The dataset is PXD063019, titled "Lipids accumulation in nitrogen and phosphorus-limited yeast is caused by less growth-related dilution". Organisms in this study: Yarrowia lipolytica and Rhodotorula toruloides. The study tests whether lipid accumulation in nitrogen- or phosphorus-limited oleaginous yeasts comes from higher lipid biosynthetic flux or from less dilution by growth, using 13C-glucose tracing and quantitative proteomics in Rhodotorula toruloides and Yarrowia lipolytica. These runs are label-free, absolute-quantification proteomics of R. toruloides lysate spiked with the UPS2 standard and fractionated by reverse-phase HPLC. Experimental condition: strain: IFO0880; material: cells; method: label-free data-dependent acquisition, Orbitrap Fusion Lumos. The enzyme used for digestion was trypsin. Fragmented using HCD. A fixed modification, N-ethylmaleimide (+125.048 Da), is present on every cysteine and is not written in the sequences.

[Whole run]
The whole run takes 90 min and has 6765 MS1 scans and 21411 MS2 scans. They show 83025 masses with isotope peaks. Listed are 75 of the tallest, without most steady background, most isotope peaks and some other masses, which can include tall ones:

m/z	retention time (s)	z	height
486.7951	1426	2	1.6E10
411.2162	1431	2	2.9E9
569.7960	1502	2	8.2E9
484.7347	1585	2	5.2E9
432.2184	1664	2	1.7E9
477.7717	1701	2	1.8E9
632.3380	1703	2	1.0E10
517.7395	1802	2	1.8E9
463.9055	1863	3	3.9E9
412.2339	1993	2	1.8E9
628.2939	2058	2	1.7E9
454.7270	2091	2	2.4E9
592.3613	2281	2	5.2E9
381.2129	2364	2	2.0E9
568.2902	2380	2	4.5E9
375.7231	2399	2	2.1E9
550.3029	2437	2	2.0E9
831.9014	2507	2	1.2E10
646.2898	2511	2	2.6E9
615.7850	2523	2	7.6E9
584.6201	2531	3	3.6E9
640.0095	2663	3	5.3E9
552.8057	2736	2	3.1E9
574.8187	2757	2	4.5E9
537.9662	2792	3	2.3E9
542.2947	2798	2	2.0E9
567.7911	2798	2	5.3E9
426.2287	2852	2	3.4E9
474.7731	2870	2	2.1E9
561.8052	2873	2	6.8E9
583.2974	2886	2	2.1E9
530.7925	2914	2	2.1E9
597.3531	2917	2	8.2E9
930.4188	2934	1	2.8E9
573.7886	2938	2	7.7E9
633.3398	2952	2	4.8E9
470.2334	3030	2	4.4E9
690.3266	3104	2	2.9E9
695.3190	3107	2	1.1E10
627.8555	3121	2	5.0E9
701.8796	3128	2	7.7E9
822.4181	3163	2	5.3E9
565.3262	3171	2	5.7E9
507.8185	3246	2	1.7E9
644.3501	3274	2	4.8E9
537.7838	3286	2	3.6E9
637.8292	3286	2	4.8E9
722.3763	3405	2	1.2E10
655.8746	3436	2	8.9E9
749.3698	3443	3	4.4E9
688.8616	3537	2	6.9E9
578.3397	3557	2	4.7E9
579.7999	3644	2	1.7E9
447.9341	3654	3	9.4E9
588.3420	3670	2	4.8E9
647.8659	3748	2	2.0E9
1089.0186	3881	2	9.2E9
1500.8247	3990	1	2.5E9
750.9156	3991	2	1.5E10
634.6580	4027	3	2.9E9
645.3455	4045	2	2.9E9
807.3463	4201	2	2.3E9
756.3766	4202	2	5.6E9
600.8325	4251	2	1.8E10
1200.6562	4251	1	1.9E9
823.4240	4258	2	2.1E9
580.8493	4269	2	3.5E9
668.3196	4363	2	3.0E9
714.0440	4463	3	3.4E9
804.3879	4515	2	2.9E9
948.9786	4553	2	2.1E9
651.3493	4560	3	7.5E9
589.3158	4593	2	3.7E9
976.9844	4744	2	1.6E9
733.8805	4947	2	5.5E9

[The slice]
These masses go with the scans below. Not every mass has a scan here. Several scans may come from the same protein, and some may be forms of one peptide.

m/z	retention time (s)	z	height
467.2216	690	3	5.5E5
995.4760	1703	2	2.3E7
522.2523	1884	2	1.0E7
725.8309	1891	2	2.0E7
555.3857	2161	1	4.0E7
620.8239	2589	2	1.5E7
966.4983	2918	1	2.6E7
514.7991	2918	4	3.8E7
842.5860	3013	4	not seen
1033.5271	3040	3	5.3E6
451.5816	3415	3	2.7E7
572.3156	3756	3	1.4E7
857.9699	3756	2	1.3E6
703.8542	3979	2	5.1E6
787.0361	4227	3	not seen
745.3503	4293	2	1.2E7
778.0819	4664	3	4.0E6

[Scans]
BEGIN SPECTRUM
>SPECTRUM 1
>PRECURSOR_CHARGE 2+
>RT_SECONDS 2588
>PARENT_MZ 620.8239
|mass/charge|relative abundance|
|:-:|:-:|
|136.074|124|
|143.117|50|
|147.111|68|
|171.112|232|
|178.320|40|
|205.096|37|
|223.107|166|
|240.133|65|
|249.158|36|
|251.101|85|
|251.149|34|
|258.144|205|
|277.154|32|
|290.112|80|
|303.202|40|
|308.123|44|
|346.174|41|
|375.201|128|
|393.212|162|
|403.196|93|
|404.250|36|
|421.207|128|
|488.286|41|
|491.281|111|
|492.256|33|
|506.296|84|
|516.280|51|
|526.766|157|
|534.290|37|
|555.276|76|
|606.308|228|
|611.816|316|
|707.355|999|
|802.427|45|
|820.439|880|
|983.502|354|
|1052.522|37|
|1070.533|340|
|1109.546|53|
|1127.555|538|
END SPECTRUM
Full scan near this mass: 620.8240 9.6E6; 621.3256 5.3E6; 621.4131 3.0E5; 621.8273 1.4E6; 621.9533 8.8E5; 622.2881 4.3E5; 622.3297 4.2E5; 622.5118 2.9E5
Fragment ions: 136.074 -> Y immonium, 143.117 -> a2, 147.111 -> y1, 171.112 -> b2, 223.107 -> internal SY-CO, 240.133 -> b3-H2O, 249.158 -> internal YL-CO, 251.101 -> internal SY, 258.144 -> b3, 277.154 -> internal YL, 290.112 -> internal GSY-H2O, 303.202 -> y3, 308.123 -> internal GSY, 393.212 -> a4, 403.196 -> b4-H2O, 404.250 -> y4, 421.207 -> b4, 491.281 -> y5, 492.256 -> y9 2+, 506.296 -> a5, 516.280 -> b5-H2O, 526.766 -> y10-H2O 2+, 534.290 -> b5, 555.276 -> y11-H2O 2+, 606.308 -> y6, 611.816 -> parent-H2O 2+, 707.355 -> y7, 802.427 -> y8-H2O, 820.439 -> y8, 983.502 -> y9, 1052.522 -> y10-H2O, 1070.533 -> y10, 1109.546 -> y11-H2O, 1127.555 -> y11
Assignment: LGSYLTDSTGVK [0.99]
From: RHTO0S02e04830g1_1 (RHTO0S_02e04830g, A0A061AHN5)

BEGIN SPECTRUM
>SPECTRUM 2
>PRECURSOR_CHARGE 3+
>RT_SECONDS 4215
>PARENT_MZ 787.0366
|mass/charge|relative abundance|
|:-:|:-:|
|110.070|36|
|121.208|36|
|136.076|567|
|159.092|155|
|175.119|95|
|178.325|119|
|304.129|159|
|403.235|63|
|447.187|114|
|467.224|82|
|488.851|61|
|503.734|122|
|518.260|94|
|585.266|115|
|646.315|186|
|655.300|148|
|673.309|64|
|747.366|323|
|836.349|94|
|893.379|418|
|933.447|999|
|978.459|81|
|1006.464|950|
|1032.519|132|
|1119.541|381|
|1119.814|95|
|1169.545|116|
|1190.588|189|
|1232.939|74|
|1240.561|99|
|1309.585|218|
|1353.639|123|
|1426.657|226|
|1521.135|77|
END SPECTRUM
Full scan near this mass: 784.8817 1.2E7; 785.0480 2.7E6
Fragment ions: 136.076 -> Y immonium, 159.092 -> W immonium, 175.119 -> y1, 403.235 -> y3, 447.187 -> b8 2+, 467.224 -> y7 2+, 503.734 -> b9 2+, 518.260 -> y4, 585.266 -> b10 2+, 646.315 -> y5, 655.300 -> b12-H2O 2+, 673.309 -> y17 3+, 747.366 -> y6, 836.349 -> b7, 893.379 -> b8, 933.447 -> y7, 1006.464 -> b9, 1032.519 -> y8, 1119.541 -> y9, 1169.545 -> b10, 1190.588 -> y10, 1240.561 -> b11, 1309.585 -> b12-H2O, 1353.639 -> y11, 1426.657 -> b13
Assignment: RANDSEYGLYASVWTQDIDR [0.99]
From: Aldehyde/histidinol dehydrogenase (FGENESH: predicted gene_15.61, A0A0K3CMN4)

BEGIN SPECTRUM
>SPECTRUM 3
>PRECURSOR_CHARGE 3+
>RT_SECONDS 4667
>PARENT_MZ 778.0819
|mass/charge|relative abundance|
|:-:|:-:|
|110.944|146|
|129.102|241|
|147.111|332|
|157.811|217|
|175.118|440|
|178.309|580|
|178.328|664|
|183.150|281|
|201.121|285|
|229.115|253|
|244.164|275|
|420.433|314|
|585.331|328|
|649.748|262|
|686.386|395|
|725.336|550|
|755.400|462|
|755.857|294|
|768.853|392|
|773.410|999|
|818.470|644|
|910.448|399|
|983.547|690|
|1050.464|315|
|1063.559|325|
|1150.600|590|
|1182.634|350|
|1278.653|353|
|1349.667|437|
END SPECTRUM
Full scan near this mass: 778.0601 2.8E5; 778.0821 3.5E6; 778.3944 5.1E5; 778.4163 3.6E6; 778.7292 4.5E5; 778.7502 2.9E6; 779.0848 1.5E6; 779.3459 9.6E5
Fragment ions: 129.102 -> y1-H2O, 147.111 -> y1, 201.121 -> internal LS, 229.115 -> internal DL, 585.331 -> b5, 686.386 -> b6, 755.400 -> b7-H2O, 773.410 -> b7, 818.470 -> y7, 983.547 -> b9, 1063.559 -> y9, 1150.600 -> y10, 1182.634 -> b11, 1278.653 -> y11, 1349.667 -> y12
Assignment: RDLSLTSPIAQSNMSNPLFLK [0.90]
From: BY PROTMAP: gi|472586985|gb|EMS24484.1| phosphatase activator [Rhodosporidium toruloides NP11] gi|647394830|emb|CDR36064.1| RHTO0S01e13410g1_1 [Rhodosporidium toruloides] (FGENESH: predicted gene_2.311, A0A0K3CDQ1)

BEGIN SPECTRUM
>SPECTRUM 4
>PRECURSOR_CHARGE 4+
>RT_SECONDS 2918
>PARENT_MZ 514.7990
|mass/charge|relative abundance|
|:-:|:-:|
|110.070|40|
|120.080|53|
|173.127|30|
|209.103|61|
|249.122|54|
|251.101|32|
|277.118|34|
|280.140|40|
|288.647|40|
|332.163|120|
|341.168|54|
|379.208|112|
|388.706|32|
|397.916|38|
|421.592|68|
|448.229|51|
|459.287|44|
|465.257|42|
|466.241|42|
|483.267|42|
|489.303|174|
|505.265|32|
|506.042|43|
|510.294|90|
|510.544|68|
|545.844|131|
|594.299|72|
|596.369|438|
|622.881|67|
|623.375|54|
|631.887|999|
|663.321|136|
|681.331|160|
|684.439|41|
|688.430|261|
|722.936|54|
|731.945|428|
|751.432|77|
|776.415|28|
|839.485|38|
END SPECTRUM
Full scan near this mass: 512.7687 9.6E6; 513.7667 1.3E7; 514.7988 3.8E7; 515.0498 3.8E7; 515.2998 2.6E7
Fragment ions: 110.070 -> H immonium, 209.103 -> b2, 280.140 -> b3, 288.647 -> b6-H2O 2+, 332.163 -> b7-H2O 2+, 341.168 -> b7 2+, 379.208 -> b4, 388.706 -> b8-H2O 2+, 397.916 -> y10 3+, 421.592 -> y11 3+, 448.229 -> b5-H2O, 459.287 -> y12 3+, 466.241 -> b5, 489.303 -> y8 2+, 510.294 -> parent-H2O 4+, 510.544 -> parent-NH3 4+, 545.844 -> y9 2+, 594.299 -> b6, 596.369 -> y10 2+, 622.881 -> y11-H2O 2+, 623.375 -> y11-NH3 2+, 631.887 -> y11 2+, 663.321 -> b7-H2O, 681.331 -> b7, 684.439 -> y6, 688.430 -> y12 2+, 722.936 -> y13-H2O 2+, 731.945 -> y13 2+, 839.485 -> y15 2+
Assignment: HAAVSQSLATIHRPVLSIR [0.99]
From: Conserved oligomeric Golgi complex subunit 2 (AAT19DRAFT_9067, A0A2T0AJ28)

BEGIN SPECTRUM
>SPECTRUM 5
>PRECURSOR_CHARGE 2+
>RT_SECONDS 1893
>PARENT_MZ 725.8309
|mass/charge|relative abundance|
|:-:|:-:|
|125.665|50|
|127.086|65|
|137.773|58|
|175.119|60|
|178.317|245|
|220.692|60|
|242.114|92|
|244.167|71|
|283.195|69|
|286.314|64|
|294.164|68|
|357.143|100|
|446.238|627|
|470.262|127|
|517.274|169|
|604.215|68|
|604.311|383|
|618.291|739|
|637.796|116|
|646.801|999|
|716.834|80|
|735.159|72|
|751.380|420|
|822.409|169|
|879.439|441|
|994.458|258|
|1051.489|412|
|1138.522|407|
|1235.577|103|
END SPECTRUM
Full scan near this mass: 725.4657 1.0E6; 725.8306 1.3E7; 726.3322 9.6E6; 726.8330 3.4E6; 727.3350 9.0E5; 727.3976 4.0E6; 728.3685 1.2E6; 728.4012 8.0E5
Fragment ions: 175.119 -> y1, 242.114 -> internal GPS, 357.143 -> internal PSGD, 446.238 -> y4, 517.274 -> y5, 604.311 -> y6, 618.291 -> y13 2+, 637.796 -> y14-H2O 2+, 646.801 -> y14 2+, 716.834 -> parent-H2O 2+, 751.380 -> y7, 822.409 -> y8, 879.439 -> y9, 994.458 -> y10, 1051.489 -> y11, 1138.522 -> y12, 1235.577 -> y13
Assignment: SAGPSGDGAFSAPSSR [0.99]
From: BY PROTMAP: gi|472582131|gb|EMS19833.1| COPII-coated vesicle protein SurF4/Erv29 [Rhodosporidium toruloides NP11] gi|647394276|emb|CDR35504.1| RHTO0S01e00826g1_1 [Rhodosporidium toruloides] (FGENESH: predicted gene_10.316, A0A0K3CKY0)

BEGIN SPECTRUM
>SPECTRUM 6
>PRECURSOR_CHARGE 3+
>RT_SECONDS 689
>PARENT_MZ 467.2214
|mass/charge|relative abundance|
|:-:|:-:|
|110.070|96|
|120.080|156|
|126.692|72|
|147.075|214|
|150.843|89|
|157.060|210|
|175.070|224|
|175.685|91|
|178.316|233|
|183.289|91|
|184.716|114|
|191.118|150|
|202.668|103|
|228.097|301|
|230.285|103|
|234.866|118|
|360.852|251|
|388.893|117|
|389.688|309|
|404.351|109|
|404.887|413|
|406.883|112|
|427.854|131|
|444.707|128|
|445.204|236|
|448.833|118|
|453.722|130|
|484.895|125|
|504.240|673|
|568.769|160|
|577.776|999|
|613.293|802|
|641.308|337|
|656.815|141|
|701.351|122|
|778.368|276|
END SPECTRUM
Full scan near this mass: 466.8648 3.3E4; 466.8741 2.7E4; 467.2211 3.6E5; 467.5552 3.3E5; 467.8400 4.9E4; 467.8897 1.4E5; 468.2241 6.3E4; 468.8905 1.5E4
Fragment ions: 110.070 -> H immonium, 120.080 -> F immonium, 147.075 -> a2, 157.060 -> b2-H2O, 175.070 -> b2, 228.097 -> b3-H2O, 389.688 -> y7 2+, 444.707 -> y8-H2O 2+, 445.204 -> y8-NH3 2+, 453.722 -> y8 2+, 504.240 -> y9 2+, 568.769 -> y10-H2O 2+, 577.776 -> y10 2+, 613.293 -> y11 2+, 641.308 -> y6, 656.815 -> y12 2+, 778.368 -> y7
Assignment: SSAFTQHSQGHGR [0.95]
From: BY PROTMAP: gi|472582131|gb|EMS19833.1| COPII-coated vesicle protein SurF4/Erv29 [Rhodosporidium toruloides NP11] gi|647394276|emb|CDR35504.1| RHTO0S01e00826g1_1 [Rhodosporidium toruloides] (FGENESH: predicted gene_10.316, A0A0K3CKY0)

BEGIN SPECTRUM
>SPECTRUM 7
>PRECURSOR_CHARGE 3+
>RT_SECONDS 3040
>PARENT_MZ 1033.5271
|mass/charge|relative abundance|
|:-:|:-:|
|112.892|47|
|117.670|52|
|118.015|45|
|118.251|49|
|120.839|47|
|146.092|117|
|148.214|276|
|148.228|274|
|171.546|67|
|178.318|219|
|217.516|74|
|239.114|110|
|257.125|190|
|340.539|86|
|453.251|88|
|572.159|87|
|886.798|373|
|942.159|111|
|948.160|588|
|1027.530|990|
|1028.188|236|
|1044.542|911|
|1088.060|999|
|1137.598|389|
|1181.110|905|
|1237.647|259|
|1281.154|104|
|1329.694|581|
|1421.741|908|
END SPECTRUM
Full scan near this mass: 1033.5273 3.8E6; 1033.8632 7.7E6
Fragment ions: 239.114 -> b2-H2O, 257.125 -> b2, 948.160 -> y30 3+, 1027.530 -> parent-H2O 3+, 1044.542 -> y22 2+, 1088.060 -> y23 2+, 1137.598 -> y24 2+, 1181.110 -> y25 2+, 1237.647 -> y26 2+, 1329.694 -> y28 2+, 1421.741 -> y30 2+
Assignment: QQPSPSLSVSPSPTVASASSSRPSSTASLAAR [0.90]
From: BY PROTMAP: gi|647401368|emb|CDR47556.1| RHTO0S14e05204g1_1 [Rhodosporidium toruloides] (FGENESH: predicted gene_2.713, A0A0K3C9Y5)

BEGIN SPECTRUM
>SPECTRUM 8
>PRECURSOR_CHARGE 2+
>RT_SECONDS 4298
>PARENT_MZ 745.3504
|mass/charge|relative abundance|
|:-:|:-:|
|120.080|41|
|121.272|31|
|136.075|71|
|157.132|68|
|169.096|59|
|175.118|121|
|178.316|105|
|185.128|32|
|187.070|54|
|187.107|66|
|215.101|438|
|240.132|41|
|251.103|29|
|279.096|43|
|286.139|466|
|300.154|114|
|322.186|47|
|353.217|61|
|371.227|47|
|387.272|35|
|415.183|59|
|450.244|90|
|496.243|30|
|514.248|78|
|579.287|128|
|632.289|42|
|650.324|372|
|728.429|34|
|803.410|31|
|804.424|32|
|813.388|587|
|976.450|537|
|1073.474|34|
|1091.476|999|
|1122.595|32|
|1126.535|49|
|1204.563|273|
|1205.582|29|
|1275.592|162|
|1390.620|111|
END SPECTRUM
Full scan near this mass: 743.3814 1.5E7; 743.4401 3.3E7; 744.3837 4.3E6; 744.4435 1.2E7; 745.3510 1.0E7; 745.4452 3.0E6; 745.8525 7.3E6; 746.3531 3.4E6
Fragment ions: 120.080 -> F immonium, 136.075 -> Y immonium, 157.132 -> internal AL-CO, 175.118 -> y1, 185.128 -> internal AL, 187.070 -> internal DA, 187.107 -> a2, 215.101 -> b2, 251.103 -> internal DY-CO, 279.096 -> internal DY, 286.139 -> b3, 300.154 -> internal DAL, 322.186 -> y2, 415.183 -> internal DALD, 450.244 -> y3, 496.243 -> b5-H2O, 514.248 -> b5, 579.287 -> y4, 650.324 -> y5, 813.388 -> y6, 976.450 -> y7, 1073.474 -> y8-H2O, 1091.476 -> y8, 1204.563 -> y9, 1275.592 -> y10, 1390.620 -> y11
Assignment: VDALDYYAEQFR [0.99]
From: BY PROTMAP: gi|472584223|gb|EMS21829.1| DUF221 domain containing membrane protein [Rhodosporidium toruloides NP11] gi|647394451|emb|CDR35681.1| RHTO0S01e04764g1_1 [Rhodosporidium toruloides] (FGENESH: predicted gene_10.148, A0A0K3CLY2)

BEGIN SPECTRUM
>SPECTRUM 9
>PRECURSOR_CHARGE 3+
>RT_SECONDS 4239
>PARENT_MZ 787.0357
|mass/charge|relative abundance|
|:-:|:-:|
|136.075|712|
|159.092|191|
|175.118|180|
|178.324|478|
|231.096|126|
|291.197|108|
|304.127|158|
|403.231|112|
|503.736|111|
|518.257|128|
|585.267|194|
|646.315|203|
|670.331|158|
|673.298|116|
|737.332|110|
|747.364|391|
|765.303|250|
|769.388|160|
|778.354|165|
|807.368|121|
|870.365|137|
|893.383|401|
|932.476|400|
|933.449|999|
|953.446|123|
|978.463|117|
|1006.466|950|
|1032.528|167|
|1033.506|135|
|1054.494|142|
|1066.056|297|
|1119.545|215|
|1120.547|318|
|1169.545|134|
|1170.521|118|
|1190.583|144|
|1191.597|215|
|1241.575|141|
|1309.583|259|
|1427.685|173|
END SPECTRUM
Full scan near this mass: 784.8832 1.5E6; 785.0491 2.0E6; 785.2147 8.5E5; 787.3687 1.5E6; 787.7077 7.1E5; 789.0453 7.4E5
The same precursor as scan 2 and at about the same time. Recurring here: scan 2's y3, y4, y5, y6, y7, y8, y9 and y10.
Fragment ions: 136.075 -> Y immonium, 159.092 -> W immonium, 175.118 -> y1, 403.231 -> y3, 503.736 -> b9 2+, 518.257 -> y4, 585.267 -> b10 2+, 646.315 -> y5, 673.298 -> b6, 747.364 -> y6, 893.383 -> b8, 933.449 -> y7, 978.463 -> a9, 1006.466 -> b9, 1032.528 -> y8, 1119.545 -> y9, 1169.545 -> b10, 1190.583 -> y10, 1309.583 -> b12-H2O
Assignment: RANDSEYGLYASVWTQDIDR [0.99]
From: Aldehyde/histidinol dehydrogenase (FGENESH: predicted gene_15.61, A0A0K3CMN4)

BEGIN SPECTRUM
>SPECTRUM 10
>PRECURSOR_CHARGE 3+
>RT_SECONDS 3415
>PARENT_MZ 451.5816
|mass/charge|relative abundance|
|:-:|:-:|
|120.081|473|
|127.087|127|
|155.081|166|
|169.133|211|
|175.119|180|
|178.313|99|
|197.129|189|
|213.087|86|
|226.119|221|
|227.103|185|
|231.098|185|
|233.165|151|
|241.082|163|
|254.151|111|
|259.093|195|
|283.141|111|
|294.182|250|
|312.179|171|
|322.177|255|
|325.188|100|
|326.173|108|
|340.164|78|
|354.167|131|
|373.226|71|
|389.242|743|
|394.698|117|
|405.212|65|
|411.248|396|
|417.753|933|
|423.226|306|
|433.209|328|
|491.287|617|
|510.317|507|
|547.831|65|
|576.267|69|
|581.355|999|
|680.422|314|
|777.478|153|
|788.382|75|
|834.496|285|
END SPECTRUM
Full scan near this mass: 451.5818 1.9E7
Fragment ions: 120.081 -> F immonium, 127.087 -> internal GP-CO, 155.081 -> internal GP, 169.133 -> internal PV-CO, 175.119 -> y1, 197.129 -> internal PV, 231.098 -> a2, 241.082 -> b2-H2O, 254.151 -> internal GPV, 259.093 -> b2, 312.179 -> y2, 325.188 -> internal GPVA, 354.167 -> b3-H2O, 389.242 -> y7 2+, 411.248 -> y3, 417.753 -> y8 2+, 491.287 -> y9 2+, 510.317 -> y4, 547.831 -> y10 2+, 576.267 -> b5, 581.355 -> y5, 680.422 -> y6, 777.478 -> y7, 834.496 -> y8
Assignment: EEIFGPVAVVHR [0.99]
From: Aldehyde/histidinol dehydrogenase (FGENESH: predicted gene_15.61, A0A0K3CMN4)

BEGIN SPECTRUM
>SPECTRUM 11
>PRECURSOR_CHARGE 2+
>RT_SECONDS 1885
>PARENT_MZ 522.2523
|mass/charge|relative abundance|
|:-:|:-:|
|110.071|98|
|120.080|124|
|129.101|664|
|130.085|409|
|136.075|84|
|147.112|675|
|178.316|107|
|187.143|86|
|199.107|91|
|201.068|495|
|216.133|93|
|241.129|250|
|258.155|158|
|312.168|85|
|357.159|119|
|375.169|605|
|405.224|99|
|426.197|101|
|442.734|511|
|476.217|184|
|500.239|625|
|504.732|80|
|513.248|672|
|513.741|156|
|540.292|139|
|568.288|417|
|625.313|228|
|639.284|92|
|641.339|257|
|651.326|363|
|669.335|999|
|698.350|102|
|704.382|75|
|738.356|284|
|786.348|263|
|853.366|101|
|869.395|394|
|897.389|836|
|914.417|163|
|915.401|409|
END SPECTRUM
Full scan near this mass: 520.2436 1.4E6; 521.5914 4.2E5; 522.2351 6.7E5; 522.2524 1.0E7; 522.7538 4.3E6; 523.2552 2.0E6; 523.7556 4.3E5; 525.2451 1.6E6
Fragment ions: 120.080 -> F immonium, 129.101 -> y1-H2O, 130.085 -> y1-NH3, 136.075 -> Y immonium, 147.112 -> y1, 241.129 -> b2-NH3, 258.155 -> b2, 357.159 -> y2-H2O, 375.169 -> y2, 405.224 -> b3, 476.217 -> y3, 513.248 -> parent-H2O 2+, 513.741 -> parent-NH3 2+, 540.292 -> a4, 568.288 -> b4, 639.284 -> y4, 641.339 -> a5, 651.326 -> b5-H2O, 669.335 -> b5, 786.348 -> y5, 869.395 -> a6, 897.389 -> b6
Assignment: TRFYTCK [0.99]
From: BY PROTMAP: gi|647401368|emb|CDR47556.1| RHTO0S14e05204g1_1 [Rhodosporidium toruloides] (FGENESH: predicted gene_2.713, A0A0K3C9Y5)

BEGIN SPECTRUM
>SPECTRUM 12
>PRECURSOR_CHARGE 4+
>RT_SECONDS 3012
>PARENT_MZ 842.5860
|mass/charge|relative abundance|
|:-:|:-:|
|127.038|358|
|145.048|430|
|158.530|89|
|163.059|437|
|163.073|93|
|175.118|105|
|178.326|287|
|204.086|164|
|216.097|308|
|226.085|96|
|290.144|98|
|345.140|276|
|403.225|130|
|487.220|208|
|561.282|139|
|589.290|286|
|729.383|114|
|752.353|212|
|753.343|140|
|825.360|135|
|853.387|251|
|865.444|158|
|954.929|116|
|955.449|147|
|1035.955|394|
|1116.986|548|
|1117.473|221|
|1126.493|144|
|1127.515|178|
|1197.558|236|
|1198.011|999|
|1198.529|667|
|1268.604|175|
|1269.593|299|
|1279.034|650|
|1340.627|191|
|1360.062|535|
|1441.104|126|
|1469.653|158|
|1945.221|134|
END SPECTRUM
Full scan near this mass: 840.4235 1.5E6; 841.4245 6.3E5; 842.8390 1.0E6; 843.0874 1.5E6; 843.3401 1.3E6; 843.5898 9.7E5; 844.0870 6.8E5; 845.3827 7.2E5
Fragment ions: -
Assignment: unassigned

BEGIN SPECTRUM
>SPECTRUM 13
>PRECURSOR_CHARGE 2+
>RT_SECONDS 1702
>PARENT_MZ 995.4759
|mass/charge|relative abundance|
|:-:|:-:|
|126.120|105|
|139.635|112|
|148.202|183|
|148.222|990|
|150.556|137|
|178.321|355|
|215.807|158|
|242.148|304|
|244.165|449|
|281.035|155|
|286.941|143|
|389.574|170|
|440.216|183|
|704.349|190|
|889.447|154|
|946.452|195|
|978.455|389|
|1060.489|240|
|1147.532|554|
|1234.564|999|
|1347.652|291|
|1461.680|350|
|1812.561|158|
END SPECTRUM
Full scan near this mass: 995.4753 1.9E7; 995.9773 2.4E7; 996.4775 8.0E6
Fragment ions: 242.148 -> b2, 244.165 -> y2, 440.216 -> b4-H2O, 704.349 -> y8, 889.447 -> y10, 946.452 -> y11, 1060.489 -> y12, 1147.532 -> y13, 1234.564 -> y14, 1347.652 -> y15, 1461.680 -> y16
Assignment: LQESANLSSNGANGSSSAAPK [0.99]
From: Proteophosphoglycan ppg4 (AAT19DRAFT_8374, A0A2T0AH28)

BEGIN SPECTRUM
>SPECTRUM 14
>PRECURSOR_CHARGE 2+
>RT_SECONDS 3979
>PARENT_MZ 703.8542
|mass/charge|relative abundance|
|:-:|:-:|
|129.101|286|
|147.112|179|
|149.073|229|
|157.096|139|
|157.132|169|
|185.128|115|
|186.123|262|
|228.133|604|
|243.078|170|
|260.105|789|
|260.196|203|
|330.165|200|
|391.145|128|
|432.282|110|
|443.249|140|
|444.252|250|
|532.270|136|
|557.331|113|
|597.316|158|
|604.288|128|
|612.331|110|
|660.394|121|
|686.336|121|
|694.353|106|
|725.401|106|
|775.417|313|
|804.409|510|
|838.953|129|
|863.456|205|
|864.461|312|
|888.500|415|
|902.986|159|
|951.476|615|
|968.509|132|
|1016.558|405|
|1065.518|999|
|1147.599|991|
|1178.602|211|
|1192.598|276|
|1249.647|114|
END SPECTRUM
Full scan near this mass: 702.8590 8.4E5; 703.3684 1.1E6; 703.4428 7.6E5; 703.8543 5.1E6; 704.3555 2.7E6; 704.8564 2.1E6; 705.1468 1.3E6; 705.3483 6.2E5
Fragment ions: 129.101 -> y1-H2O, 147.112 -> y1, 243.078 -> b2-NH3, 260.105 -> b2, 330.165 -> internal VET, 391.145 -> b3, 432.282 -> y4, 443.249 -> internal VETL, 660.394 -> y6, 775.417 -> y7, 888.500 -> y8, 1016.558 -> y9, 1147.599 -> y10
Assignment: MQMQLDVETLAK [0.98]
From: Conserved oligomeric Golgi complex subunit 2 (AAT19DRAFT_9067, A0A2T0AJ28)
Probable second peptide in the scan: GVAINFVTNDDLK, 2+, precursor 703.37. Ions: 157.096 -> b2, 228.133 -> b3, 260.196 -> y2, 604.288 -> y5, 804.409 -> y7, 951.476 -> y8, 1065.518 -> y9, 1178.602 -> y10

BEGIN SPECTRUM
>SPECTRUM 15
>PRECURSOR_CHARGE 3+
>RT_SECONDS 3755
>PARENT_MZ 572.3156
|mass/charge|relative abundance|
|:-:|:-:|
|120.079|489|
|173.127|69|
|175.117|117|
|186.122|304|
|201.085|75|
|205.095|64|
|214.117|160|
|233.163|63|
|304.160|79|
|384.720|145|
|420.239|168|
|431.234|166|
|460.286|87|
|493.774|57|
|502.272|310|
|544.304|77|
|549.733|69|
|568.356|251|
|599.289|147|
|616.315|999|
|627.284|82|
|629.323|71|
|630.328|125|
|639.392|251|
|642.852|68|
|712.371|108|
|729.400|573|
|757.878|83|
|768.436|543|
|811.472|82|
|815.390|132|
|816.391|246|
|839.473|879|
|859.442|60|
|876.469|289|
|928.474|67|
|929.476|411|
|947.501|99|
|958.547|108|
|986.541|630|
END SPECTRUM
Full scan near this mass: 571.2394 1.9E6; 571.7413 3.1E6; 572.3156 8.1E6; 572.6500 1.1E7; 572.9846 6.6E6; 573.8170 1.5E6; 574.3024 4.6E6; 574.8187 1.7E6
Fragment ions: 120.079 -> F immonium, 175.117 -> y1, 201.085 -> internal AE, 384.720 -> b7 2+, 420.239 -> b8 2+, 431.234 -> y3, 493.774 -> b9 2+, 502.272 -> y4, 568.356 -> b5, 599.289 -> y5-NH3, 616.315 -> y5, 639.392 -> b6, 642.852 -> b12 2+, 712.371 -> y6-NH3, 729.400 -> y6, 768.436 -> b7, 811.472 -> a8, 839.473 -> b8, 859.442 -> y7-NH3, 876.469 -> y7, 947.501 -> y8, 958.547 -> a9, 986.541 -> b9
Assignment: RQLGLAEAFLNAQQR [0.99]
From: Uracil-DNA glycosylase (UNG1, A0A0K3CQ39)

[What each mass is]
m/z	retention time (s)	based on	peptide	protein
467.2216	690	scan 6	SSAFTQHSQGHGR	BY PROTMAP: gi|472582131|gb|EMS19833.1| COPII-coated vesicle protein SurF4/Erv29 [Rhodosporidium toruloides NP11] gi|647394276|emb|CDR35504.1| RHTO0S01e00826g1_1 [Rhodosporidium toruloides] (A0A0K3CKY0)
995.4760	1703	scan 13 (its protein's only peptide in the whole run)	LQESANLSSNGANGSSSAAPK	Proteophosphoglycan ppg4 (A0A2T0AH28) (rests on one peptide)
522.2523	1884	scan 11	TRFYTCK	BY PROTMAP: gi|647401368|emb|CDR47556.1| RHTO0S14e05204g1_1 [Rhodosporidium toruloides] (A0A0K3C9Y5)
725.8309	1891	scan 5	SAGPSGDGAFSAPSSR	BY PROTMAP: gi|472582131|gb|EMS19833.1| COPII-coated vesicle protein SurF4/Erv29 [Rhodosporidium toruloides NP11] gi|647394276|emb|CDR35504.1| RHTO0S01e00826g1_1 [Rhodosporidium toruloides] (A0A0K3CKY0)
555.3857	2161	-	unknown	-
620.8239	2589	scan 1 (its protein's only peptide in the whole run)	LGSYLTDSTGVK	RHTO0S02e04830g1_1 (A0A061AHN5) (rests on one peptide)
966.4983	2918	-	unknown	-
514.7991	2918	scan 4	HAAVSQSLATIHRPVLSIR	Conserved oligomeric Golgi complex subunit 2 (A0A2T0AJ28)
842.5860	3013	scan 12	unknown	-
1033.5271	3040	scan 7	QQPSPSLSVSPSPTVASASSSRPSSTASLAAR	BY PROTMAP: gi|647401368|emb|CDR47556.1| RHTO0S14e05204g1_1 [Rhodosporidium toruloides] (A0A0K3C9Y5)
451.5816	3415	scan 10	EEIFGPVAVVHR	Aldehyde/histidinol dehydrogenase (A0A0K3CMN4)
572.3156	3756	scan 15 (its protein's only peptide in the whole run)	RQLGLAEAFLNAQQR	UNG1 (rests on one peptide)
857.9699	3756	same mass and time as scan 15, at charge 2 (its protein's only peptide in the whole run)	RQLGLAEAFLNAQQR	UNG1 (rests on one peptide)
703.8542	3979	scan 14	MQMQLDVETLAK	Conserved oligomeric Golgi complex subunit 2 (A0A2T0AJ28)
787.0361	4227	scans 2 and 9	RANDSEYGLYASVWTQDIDR	Aldehyde/histidinol dehydrogenase (A0A0K3CMN4)
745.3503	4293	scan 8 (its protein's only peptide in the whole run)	VDALDYYAEQFR	BY PROTMAP: gi|472584223|gb|EMS21829.1| DUF221 domain containing membrane protein [Rhodosporidium toruloides NP11] gi|647394451|emb|CDR35681.1| RHTO0S01e04764g1_1 [Rhodosporidium toruloides] (A0A0K3CLY2) (rests on one peptide)
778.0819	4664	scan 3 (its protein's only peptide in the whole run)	RDLSLTSPIAQSNMSNPLFLK	BY PROTMAP: gi|472586985|gb|EMS24484.1| phosphatase activator [Rhodosporidium toruloides NP11] gi|647394830|emb|CDR36064.1| RHTO0S01e13410g1_1 [Rhodosporidium toruloides] (A0A0K3CDQ1) (rests on one peptide)

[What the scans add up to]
- Scans 2, 9 and 10: 2 peptides of Aldehyde/histidinol dehydrogenase (FGENESH: predicted gene_15.61, A0A0K3CMN4). These scans cover residues 379-390 and 400-419 of its 481 residues.
- Scans 4 and 14: 2 peptides of Conserved oligomeric Golgi complex subunit 2 (AAT19DRAFT_9067, A0A2T0AJ28). These scans cover residues 127-145 and 812-823 of its 856 residues.
- Scans 5 and 6: 2 peptides of BY PROTMAP: gi|472582131|gb|EMS19833.1| COPII-coated vesicle protein SurF4/Erv29 [Rhodosporidium toruloides NP11] gi|647394276|emb|CDR35504.1| RHTO0S01e00826g1_1 [Rhodosporidium toruloides] (FGENESH: predicted gene_10.316, A0A0K3CKY0). These scans cover residues 10-25 and 27-39 of its 375 residues.
- Scans 7 and 11: 2 peptides of BY PROTMAP: gi|647401368|emb|CDR47556.1| RHTO0S14e05204g1_1 [Rhodosporidium toruloides] (FGENESH: predicted gene_2.713, A0A0K3C9Y5). These scans cover residues 72-103 and 199-205 of its 767 residues.